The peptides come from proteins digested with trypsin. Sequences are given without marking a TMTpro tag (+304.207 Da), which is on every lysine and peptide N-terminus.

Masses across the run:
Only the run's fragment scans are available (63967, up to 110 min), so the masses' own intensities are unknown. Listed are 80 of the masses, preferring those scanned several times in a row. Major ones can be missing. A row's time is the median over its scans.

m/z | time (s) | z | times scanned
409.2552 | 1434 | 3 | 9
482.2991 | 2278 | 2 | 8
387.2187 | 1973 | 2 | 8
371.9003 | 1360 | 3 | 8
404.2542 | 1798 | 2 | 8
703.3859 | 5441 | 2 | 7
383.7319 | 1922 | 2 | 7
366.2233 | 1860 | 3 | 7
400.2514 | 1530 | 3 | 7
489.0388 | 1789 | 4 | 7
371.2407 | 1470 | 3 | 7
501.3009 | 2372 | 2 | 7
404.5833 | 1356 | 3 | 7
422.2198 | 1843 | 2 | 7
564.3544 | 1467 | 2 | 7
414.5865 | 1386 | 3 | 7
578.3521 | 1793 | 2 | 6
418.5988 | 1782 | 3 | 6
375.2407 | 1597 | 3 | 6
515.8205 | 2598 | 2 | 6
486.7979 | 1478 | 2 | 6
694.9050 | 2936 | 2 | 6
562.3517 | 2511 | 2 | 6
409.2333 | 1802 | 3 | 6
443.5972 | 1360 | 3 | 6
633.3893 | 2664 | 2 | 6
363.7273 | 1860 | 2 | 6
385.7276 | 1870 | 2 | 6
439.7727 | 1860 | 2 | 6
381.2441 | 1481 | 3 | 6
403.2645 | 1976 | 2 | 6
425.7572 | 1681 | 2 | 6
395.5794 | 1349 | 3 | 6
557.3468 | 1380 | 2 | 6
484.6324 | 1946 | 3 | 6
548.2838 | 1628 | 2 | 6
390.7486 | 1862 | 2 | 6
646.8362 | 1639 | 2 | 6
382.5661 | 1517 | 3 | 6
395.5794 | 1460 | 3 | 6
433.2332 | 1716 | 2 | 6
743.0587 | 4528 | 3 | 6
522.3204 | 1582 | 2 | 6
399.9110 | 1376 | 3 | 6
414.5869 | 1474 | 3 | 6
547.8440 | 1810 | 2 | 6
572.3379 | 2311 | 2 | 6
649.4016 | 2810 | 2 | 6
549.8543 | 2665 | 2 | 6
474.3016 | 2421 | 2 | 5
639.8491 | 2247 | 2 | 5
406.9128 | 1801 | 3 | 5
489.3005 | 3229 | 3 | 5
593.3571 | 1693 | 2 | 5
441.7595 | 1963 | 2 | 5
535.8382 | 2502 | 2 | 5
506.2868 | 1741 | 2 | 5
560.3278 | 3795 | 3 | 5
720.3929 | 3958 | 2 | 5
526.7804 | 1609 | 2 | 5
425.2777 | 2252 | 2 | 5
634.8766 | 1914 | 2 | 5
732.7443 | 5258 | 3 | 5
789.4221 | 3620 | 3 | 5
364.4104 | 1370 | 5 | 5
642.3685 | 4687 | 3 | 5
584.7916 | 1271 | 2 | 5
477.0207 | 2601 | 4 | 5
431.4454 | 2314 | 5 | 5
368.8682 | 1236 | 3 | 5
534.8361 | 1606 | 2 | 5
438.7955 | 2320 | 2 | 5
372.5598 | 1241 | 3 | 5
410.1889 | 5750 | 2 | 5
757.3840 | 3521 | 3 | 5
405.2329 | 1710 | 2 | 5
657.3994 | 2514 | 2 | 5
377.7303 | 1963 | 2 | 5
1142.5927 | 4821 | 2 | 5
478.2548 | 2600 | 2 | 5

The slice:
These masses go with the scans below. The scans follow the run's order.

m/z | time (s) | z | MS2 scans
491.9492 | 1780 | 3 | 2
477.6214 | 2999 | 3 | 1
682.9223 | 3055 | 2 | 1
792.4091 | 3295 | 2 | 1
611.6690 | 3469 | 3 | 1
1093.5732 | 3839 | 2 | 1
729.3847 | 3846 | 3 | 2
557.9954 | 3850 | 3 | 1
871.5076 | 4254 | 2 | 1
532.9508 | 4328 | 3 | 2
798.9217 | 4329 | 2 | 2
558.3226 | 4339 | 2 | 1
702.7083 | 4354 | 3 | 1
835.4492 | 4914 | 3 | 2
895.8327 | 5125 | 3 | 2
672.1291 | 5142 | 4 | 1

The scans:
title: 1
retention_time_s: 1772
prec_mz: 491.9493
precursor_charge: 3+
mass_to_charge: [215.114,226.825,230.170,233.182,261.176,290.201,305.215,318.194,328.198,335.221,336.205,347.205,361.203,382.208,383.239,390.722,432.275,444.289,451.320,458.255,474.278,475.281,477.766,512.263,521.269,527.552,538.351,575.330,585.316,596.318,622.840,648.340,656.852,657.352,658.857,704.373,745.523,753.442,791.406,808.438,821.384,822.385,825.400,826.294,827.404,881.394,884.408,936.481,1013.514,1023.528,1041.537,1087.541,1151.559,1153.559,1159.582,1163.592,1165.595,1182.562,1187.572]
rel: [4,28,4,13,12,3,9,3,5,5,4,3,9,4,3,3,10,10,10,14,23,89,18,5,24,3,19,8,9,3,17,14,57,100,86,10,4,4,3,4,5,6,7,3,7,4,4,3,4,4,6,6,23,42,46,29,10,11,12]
Fragment annotation:
y1 +K 451.320
y2 +S 538.351
y4 +SQ 753.442
y6 +ME 1013.514
b3++ +RME 361.203
b4 +S 808.438
b5 +Q 936.481
b6 +S 1023.528
b6++ 512.263
b2-NH3 575.330
b3-NH3 704.373
b4-NH3 791.406
intact tag 305.215
Assignment: RMESQSK - good, 90%

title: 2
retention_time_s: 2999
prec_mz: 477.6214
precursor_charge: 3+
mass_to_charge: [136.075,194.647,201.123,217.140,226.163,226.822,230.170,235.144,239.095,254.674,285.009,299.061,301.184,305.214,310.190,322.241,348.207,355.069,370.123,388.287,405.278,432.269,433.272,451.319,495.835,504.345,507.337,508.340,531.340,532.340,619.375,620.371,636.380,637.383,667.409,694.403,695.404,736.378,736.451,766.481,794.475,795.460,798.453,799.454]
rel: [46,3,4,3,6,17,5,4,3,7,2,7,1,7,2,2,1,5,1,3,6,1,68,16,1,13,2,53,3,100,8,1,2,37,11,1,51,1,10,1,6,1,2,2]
Fragment annotation:
y1 +K 451.319
y1++ 226.163
y2 +G 508.340
y2++ 254.674
y3 +E 637.383
y4 +V 736.451
b1 +Q 433.272
b2 +V 532.340
b3 +Y 695.404
b4 +V 794.475
y3-H2O 619.375
y3-H2O++ 310.190
a1 405.278
a2 504.345
a3 667.409
a4 766.481
imm. Y 136.075
intact tag 305.214
Assignment: QVYVEGK - firm, 99%

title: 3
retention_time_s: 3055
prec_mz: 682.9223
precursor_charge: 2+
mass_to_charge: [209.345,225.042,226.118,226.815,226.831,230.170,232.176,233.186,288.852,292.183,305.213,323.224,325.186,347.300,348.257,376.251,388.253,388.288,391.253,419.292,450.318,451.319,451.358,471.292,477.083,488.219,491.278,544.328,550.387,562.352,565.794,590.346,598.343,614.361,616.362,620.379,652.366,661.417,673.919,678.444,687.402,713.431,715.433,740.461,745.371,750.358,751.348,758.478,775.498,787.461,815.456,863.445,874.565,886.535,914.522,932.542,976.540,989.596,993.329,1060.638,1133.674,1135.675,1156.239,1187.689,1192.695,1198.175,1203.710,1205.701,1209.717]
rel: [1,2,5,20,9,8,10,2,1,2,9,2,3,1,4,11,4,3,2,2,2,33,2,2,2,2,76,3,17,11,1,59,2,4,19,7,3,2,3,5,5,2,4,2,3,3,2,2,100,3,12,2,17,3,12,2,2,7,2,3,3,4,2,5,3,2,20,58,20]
Fragment annotation:
y1 +K 451.319
y2 +V 550.387
y3 +Q 678.444
y4 +P 775.498
y4++ 388.253
y5 +V 874.565
y6 +D 989.596
b1 +A 376.251
b2 +D 491.278
b3 +V 590.346
b4 +P 687.402
b5 +Q 815.456
b6 +V 914.522
y3-NH3 661.417
y4-NH3 758.478
a1 348.257
a3 562.352
a5 787.461
a6 886.535
precursor-H2O++ 673.919
int. PQ 226.118
int. VPQ 325.186
intact tag 305.213
Assignment: ADVPQVK - firm, 99%

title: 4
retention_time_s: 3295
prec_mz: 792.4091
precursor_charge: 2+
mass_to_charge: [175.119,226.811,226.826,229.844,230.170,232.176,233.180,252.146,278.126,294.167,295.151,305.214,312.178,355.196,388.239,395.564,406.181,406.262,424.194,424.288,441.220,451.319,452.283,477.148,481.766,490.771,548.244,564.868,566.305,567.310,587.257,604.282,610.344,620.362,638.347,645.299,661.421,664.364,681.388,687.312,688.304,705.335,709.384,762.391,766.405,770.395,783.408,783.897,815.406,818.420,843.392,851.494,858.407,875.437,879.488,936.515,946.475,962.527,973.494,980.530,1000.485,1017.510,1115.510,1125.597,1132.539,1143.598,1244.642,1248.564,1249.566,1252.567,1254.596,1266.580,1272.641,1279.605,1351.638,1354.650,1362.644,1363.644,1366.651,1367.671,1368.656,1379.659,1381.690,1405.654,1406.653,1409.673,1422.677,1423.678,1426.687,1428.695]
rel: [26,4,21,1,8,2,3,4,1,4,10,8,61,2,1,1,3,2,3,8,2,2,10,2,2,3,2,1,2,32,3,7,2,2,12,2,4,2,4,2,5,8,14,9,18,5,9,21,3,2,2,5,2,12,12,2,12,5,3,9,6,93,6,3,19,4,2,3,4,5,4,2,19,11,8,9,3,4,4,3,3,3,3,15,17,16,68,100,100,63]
Fragment annotation:
y1 +R 175.119
y2 +H 312.178
y3 +E 441.220
y4 +Y 604.282
y5 +T 705.335
y6 +I 818.420
y7 +G 875.437
y8 +A 946.475
y9 +A 1017.510
y10 +D 1132.539
b1 +F 452.283
b2 +D 567.310
b3 +A 638.347
b4 +A 709.384
b5 +G 766.405
b6 +I 879.488
b7 +T 980.530
b8 +Y 1143.598
b9 +E 1272.641
y2-H2O 294.167
y2-NH3 295.151
y3-NH3 424.194
y4-NH3 587.257
y5-NH3 688.304
y7-NH3 858.407
y9-NH3 1000.485
y10-NH3 1115.510
b7-H2O 962.527
b8-H2O 1125.597
a1 424.288
a4 681.388
a6 851.494
a9 1244.642
precursor-H2O++ 783.408
precursor-NH3++ 783.897
intact tag 305.214
Assignment: FDAAGITYEHR - firm, 99%

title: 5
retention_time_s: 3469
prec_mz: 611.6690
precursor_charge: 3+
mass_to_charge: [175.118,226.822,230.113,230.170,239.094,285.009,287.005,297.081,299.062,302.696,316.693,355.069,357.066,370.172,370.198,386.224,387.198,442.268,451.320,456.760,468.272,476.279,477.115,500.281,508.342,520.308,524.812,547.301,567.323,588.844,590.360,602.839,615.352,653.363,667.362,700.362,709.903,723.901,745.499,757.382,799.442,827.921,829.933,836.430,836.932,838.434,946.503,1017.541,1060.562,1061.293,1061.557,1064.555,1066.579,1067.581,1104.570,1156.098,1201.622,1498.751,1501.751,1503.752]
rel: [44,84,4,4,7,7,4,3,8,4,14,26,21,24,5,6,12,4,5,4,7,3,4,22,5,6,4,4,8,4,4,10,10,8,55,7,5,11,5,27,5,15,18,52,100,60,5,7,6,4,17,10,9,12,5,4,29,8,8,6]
Fragment annotation:
y1 +R 175.118
y3 +PD 387.198
y4 +L 500.281
y6 +AE 700.362
y7 +G 757.382
y9 +FI 1017.541
y10 +S 1104.570
y11 +P 1201.622
b2 +GN 476.279
b3++ +R 316.693
b8++ 567.323
b9++ +A 602.839
b10++ +E 667.362
b11++ +L 723.901
b13++ +PD 829.933
y3-NH3 370.172
b3-NH3 615.352
b5-NH3 799.442
b6-NH3 946.503
Assignment: GNRPSFIGAELPDR - firm, 99%

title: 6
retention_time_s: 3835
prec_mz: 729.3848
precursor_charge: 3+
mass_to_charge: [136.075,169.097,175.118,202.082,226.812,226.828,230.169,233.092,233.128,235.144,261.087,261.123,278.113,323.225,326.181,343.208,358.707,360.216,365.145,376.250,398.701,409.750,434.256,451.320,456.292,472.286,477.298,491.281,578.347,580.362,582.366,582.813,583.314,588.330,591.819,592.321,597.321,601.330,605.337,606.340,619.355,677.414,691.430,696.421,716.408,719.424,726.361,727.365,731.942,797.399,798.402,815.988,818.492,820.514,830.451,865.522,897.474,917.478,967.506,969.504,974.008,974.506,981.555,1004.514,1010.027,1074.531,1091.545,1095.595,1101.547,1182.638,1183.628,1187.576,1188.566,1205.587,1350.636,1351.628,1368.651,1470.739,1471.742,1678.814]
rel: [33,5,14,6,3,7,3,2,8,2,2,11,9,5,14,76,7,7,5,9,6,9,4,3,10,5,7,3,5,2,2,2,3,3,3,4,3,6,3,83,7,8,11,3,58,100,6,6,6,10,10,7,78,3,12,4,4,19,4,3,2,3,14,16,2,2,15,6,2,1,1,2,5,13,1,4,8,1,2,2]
Fragment annotation:
y1 +R 175.118
y3 +PA 343.208
y4 +I 456.292
y5 +Y 619.355
y6 +P 716.408
y6++ 358.707
y7 +N 830.451
y8 +S 917.478
y9 +S 1004.514
y10 +S 1091.545
y11 +N 1205.587
y12 +Y 1368.651
b1 +A 376.250
b2 +T 477.298
b3 +E 606.340
b4 +I 719.424
b5 +V 818.492
b6 +Y 981.555
b7 +N 1095.595
b8 +S 1182.638
b11 +SSN 1470.739
y3-NH3 326.181
y11-H2O 1187.576
y11-NH3 1188.566
y12-H2O 1350.636
y12-NH3 1351.628
b3-H2O 588.330
a3 578.347
a4 691.430
int. PA 169.097
int. NS 202.082
int. PY-CO 233.128
int. PY 261.123
int. YN 278.113
int. YNS 365.145
imm. Y 136.075
b11 iso1 1471.742
Assignment: ATEIVYNSSSNPYIPAR - firm, 99%

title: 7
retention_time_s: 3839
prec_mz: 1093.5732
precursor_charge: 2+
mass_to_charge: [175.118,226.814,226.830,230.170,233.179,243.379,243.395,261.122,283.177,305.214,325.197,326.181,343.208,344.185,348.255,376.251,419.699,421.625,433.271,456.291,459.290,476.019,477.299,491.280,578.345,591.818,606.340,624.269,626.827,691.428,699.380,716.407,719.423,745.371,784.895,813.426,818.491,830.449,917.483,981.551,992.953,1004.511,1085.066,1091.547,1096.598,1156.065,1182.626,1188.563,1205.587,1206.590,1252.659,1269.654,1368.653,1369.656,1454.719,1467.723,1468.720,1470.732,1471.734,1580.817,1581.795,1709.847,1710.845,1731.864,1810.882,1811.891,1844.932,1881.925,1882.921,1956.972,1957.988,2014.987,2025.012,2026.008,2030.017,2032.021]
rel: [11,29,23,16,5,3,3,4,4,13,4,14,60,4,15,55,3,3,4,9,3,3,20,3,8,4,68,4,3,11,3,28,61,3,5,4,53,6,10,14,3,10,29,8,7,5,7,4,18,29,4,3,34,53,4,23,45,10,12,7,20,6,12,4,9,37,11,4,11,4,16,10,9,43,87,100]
The same neutral mass as scan 6, in a different charge state and at about the same time. Recurring here: that scan's y4, y6, y7, y8, y9, y10, y11 and y12.
Fragment annotation:
y1 +R 175.118
y3 +PA 343.208
y4 +I 456.291
y6 +PY 716.407
y7 +N 830.449
y8 +S 917.483
y9 +S 1004.511
y10 +S 1091.547
y11 +N 1205.587
y12 +Y 1368.653
y13 +V 1467.723
y14 +I 1580.817
y15 +E 1709.847
y16 +T 1810.882
b1 +A 376.251
b2 +T 477.299
b3 +E 606.340
b4 +I 719.423
b5 +V 818.491
b6 +Y 981.551
b8 +NS 1182.626
b9 +S 1269.654
b11 +SN 1470.732
y3-H2O 325.197
y3-NH3 326.181
y6-NH3 699.380
y7-NH3 813.426
y11-NH3 1188.563
b2-H2O 459.290
a1 348.255
a3 578.345
a4 691.428
precursor-NH3++ 1085.066
int. PY 261.122
intact tag 305.214
y12 iso1 1369.656
b11 iso1 1471.734
Assignment: ATEIVYNSSSNPYIPAR - firm, 99%

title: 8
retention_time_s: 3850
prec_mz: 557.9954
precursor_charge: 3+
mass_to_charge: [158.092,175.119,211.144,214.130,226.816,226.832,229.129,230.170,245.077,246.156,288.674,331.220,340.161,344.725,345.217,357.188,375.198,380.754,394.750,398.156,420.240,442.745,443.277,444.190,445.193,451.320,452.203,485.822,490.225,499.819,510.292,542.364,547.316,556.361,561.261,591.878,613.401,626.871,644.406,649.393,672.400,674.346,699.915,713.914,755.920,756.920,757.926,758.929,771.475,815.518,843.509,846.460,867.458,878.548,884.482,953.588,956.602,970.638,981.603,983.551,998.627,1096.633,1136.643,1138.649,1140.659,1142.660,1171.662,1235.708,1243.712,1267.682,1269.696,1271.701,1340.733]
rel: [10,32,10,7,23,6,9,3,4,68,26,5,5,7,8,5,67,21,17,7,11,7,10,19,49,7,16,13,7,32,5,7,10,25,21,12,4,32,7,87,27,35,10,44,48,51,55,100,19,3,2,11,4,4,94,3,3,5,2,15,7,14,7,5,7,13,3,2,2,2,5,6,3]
Fragment annotation:
y1 +R 175.119
y2 +A 246.156
y3 +E 375.198
y4 +D 490.225
y5 +A 561.261
y6 +I 674.346
y8 +PI 884.482
y8++ 442.745
y9 +V 983.551
y10 +L 1096.633
y11++ +R 626.871
b1 +D 420.240
b2++ +R 288.674
b3++ +L 345.217
b4++ +V 394.750
b5++ +P 443.277
b6 +I 998.627
b6++ 499.819
b7++ +I 556.361
b8++ +A 591.878
b9++ +D 649.393
b10++ +E 713.914
y1-NH3 158.092
y2-NH3 229.129
y3-H2O 357.188
y8-NH3 867.458
y11-NH3 1235.708
b3-NH3 672.400
b6-NH3 981.603
a6 970.638
int. PI 211.144
int. DE 245.077
int. PIIAD 510.292
Assignment: DRLVPIIADEAR - firm, 99%

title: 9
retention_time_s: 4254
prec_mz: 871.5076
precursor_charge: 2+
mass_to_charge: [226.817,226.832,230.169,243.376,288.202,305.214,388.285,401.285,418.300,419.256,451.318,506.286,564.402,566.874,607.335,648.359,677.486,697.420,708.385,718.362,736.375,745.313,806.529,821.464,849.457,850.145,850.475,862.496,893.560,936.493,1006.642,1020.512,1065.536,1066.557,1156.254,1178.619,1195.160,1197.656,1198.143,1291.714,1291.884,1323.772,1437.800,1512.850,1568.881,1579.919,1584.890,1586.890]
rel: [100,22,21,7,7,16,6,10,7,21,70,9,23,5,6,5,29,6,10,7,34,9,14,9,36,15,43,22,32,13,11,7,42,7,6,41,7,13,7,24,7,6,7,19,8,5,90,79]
Fragment annotation:
y1 +K 451.318
y2 +I 564.402
y3 +L 677.486
y4 +E 806.529
y5 +S 893.560
y6 +I 1006.642
y9 +STE 1323.772
b1 +N 419.256
b2 +S 506.286
b3 +T 607.335
b4 +E 736.375
b5 +I 849.457
b6 +S 936.493
b7 +E 1065.536
b8 +L 1178.619
b4-H2O 718.362
a4 708.385
a5 821.464
intact tag 305.214
Assignment: NSTEISELIK - good, 90%

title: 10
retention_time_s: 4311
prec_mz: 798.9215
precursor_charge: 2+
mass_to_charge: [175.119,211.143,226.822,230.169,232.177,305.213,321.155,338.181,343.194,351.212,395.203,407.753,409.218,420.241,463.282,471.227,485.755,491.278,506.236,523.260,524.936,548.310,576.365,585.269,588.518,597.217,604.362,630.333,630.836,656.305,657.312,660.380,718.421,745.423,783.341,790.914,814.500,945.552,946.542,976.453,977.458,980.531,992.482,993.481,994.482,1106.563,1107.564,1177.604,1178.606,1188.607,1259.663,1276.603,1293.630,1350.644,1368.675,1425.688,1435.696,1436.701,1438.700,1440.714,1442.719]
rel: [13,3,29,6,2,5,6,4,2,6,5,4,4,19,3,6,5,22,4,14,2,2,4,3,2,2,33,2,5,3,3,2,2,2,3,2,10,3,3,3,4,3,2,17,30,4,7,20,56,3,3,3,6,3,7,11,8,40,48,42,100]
Fragment annotation:
y1 +R 175.119
y2 +Y 338.181
y3 +A 409.218
y4 +N 523.260
y6 +ME 783.341
y8 +PL 993.481
y9 +L 1106.563
y10 +A 1177.604
b1 +D 420.241
b2 +A 491.278
b3 +L 604.362
b5 +PL 814.500
b9 1259.663
y2-NH3 321.155
y4-NH3 506.236
y8-NH3 976.453
a2 463.282
a3 576.365
int. PLME 471.227
int. PLMEN 585.269
int. PLMENA 656.305
intact tag 305.213
Assignment: DALPLMENAYR - firm, 99%

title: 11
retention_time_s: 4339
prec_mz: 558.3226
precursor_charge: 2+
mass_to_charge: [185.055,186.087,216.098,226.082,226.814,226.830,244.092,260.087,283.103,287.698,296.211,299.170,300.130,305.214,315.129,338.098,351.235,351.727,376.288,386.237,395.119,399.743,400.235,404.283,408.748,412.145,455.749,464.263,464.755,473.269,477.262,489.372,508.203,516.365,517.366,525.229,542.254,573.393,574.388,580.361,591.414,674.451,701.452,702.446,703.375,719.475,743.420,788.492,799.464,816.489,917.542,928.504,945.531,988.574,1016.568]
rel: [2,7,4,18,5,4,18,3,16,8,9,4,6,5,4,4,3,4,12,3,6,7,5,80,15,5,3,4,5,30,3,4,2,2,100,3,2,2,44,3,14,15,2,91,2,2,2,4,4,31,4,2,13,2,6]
Fragment annotation: no ion series assigned
Assignment: not identified

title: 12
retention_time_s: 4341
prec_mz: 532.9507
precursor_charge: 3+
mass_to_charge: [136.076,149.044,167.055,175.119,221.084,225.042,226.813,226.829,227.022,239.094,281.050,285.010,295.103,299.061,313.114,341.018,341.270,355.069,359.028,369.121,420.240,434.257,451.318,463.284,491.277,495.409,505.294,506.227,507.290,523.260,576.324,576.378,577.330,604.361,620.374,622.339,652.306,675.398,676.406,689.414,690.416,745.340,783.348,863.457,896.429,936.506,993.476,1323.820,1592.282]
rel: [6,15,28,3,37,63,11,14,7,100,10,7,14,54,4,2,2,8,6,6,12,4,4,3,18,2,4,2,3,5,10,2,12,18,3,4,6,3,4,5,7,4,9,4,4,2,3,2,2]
Same neutral mass as scan 10, at another charge. Shared peaks include that scan's b1, b2, b3, y1, y4, y6 and y8.
Fragment annotation:
y1 +R 175.119
y4 +NAY 523.260
y5 +E 652.306
y6 +M 783.348
y7 +L 896.429
y8 +P 993.476
b1 +D 420.240
b2 +A 491.277
b3 +L 604.361
y4-NH3 506.227
a2 463.284
imm. Y 136.076
Assignment: DALPLMENAYR - firm, 99%

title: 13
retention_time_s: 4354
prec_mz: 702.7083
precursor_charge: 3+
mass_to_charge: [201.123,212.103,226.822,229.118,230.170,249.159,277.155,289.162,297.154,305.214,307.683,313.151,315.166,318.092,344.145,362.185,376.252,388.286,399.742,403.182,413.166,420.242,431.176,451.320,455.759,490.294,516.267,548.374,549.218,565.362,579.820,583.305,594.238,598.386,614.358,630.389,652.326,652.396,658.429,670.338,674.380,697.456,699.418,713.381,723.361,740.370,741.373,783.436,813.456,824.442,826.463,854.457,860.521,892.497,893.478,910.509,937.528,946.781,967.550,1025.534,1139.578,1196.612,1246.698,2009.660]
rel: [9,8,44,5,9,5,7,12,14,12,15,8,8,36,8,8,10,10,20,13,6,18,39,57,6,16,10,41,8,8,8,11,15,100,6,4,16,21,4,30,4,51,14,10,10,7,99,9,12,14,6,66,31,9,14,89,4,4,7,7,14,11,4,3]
Fragment annotation:
y2 +NR 289.162
y6 699.418
y7 +N 813.456
y8 +P 910.509
y8++ 455.759
y9 +D 1025.534
y10 +N 1139.578
b1 +D 420.242
b2 +Y 583.305
b3 +S 670.338
b4 +A 741.373
b5 +L 854.457
b6 +L 967.550
b8 +ND 1196.612
y8-H2O 892.497
y8-NH3 893.478
y12-H2O++ 674.380
b3-H2O 652.326
b4-H2O 723.361
a4 713.381
a5 826.463
int. PNT 313.151
intact tag 305.214
Assignment: DYSALLNDPNTPLVNR - firm, 99%

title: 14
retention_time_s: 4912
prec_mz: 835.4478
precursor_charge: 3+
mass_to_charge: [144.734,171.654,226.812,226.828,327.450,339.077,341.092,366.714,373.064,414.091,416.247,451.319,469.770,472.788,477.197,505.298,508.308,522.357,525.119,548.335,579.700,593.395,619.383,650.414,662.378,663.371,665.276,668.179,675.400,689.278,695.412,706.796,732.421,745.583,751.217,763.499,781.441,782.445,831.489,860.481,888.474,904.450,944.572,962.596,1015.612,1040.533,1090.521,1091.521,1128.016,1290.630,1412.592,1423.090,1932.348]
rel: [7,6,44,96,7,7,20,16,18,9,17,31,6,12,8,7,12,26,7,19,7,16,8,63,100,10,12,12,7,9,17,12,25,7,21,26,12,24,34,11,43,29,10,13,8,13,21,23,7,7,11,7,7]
Fragment annotation:
y8 904.450
y10 +GE 1090.521
y12 +SI 1290.630
b4 675.400
b5 +G 732.421
b6 +V 831.489
b7 +I 944.572
b8 +A 1015.612
y10 iso1 1091.521
Assignment: GEAIGVIAAQSIGEPGTQ[Deamidated]LTMR - fair, 75%

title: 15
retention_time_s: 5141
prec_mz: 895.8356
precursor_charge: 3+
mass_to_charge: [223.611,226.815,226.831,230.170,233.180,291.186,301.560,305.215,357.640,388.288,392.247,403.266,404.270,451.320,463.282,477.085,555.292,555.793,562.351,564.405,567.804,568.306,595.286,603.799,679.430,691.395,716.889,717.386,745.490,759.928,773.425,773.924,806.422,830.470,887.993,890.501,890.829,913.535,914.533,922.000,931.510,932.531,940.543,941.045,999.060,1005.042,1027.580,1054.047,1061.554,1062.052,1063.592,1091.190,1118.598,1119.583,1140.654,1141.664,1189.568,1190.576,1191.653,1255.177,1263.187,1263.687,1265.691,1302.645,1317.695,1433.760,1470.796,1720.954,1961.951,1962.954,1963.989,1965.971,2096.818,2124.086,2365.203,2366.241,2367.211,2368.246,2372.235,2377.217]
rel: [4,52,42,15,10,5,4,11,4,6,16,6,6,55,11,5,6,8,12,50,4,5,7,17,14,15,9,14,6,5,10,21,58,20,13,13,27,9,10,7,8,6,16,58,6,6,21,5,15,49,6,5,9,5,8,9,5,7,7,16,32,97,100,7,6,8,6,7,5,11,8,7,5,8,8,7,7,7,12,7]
Fragment annotation:
y1 +K 451.320
y2 +I 564.405
y3 +D 679.430
y5 +SF 913.535
y6 +N 1027.580
y7 +L 1140.654
y13++ 940.543
b1 +S 392.247
b2 +A 463.282
b3 +V 562.351
b4 +E 691.395
b5 +D 806.422
b8++ +ERD 603.799
b10++ +II 716.889
b11++ +L 773.425
b16++ 1061.554
b8-NH3 1189.568
b8-NH3++ 595.286
b9-NH3 1302.645
b14-NH3++ 922.000
intact tag 305.215
b10++ iso1 717.386
y7 iso1 1141.664
b8-NH3 iso1 1190.576
Assignment: SAVEDERDIILLNSFDIK - firm, 99%

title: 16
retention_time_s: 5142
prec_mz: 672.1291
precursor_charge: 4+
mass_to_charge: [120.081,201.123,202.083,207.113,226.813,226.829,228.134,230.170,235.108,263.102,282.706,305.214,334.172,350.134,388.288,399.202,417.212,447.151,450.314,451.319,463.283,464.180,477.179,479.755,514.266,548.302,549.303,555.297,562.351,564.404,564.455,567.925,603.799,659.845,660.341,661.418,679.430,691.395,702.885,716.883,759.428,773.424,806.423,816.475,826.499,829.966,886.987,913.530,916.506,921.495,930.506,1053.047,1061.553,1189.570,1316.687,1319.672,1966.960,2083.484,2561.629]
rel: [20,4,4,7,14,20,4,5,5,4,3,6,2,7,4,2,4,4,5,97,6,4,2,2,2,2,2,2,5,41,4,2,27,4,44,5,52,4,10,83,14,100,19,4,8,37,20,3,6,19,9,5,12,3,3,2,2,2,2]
The same neutral mass as scan 15, in a different charge state and at about the same time. The peaks in common include that scan's b8++, b10++, b11++, b16++, y1, y2, y3 and y5.
Fragment annotation:
y1 +K 451.319
y2 +I 564.404
y2++ 282.706
y3 +D 679.430
y4 +F 826.499
y5 +S 913.530
b2 +SA 463.283
b3 +V 562.351
b4 +E 691.395
b5 +D 806.423
b8++ +ERD 603.799
b9 +I 1319.672
b9++ 660.341
b10++ +I 716.883
b11++ +L 773.424
b12++ +L 829.966
b13++ +N 886.987
b14++ +S 930.506
b16++ +FD 1061.553
y3-H2O 661.418
b8-NH3 1189.570
b14-H2O++ 921.495
b16-NH3++ 1053.047
int. NS 202.083
int. SF-CO 207.113
int. LN 228.134
int. SF 235.108
int. FD 263.102
int. SFD 350.134
int. NSFD 464.180
int. ERDI 514.266
imm. F 120.081
intact tag 305.214
Assignment: SAVEDERDIILLNSFDIK - firm, 99%

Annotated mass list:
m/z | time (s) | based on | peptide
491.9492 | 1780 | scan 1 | RMESQSK
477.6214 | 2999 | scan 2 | QVYVEGK
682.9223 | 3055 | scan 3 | ADVPQVK
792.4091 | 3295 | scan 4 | FDAAGITYEHR
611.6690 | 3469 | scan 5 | GNRPSFIGAELPDR
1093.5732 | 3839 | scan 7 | ATEIVYNSSSNPYIPAR
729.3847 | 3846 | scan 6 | ATEIVYNSSSNPYIPAR
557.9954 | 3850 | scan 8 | DRLVPIIADEAR
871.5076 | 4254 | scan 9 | NSTEISELIK
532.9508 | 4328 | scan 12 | DALPLMENAYR
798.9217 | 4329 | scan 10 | DALPLMENAYR
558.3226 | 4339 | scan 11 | unlabelled
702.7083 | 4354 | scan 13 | DYSALLNDPNTPLVNR
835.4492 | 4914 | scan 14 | GEAIGVIAAQSIGEPGTQ[Deamidated]LTMR (uncertain)
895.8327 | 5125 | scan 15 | SAVEDERDIILLNSFDIK
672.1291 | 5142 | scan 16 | SAVEDERDIILLNSFDIK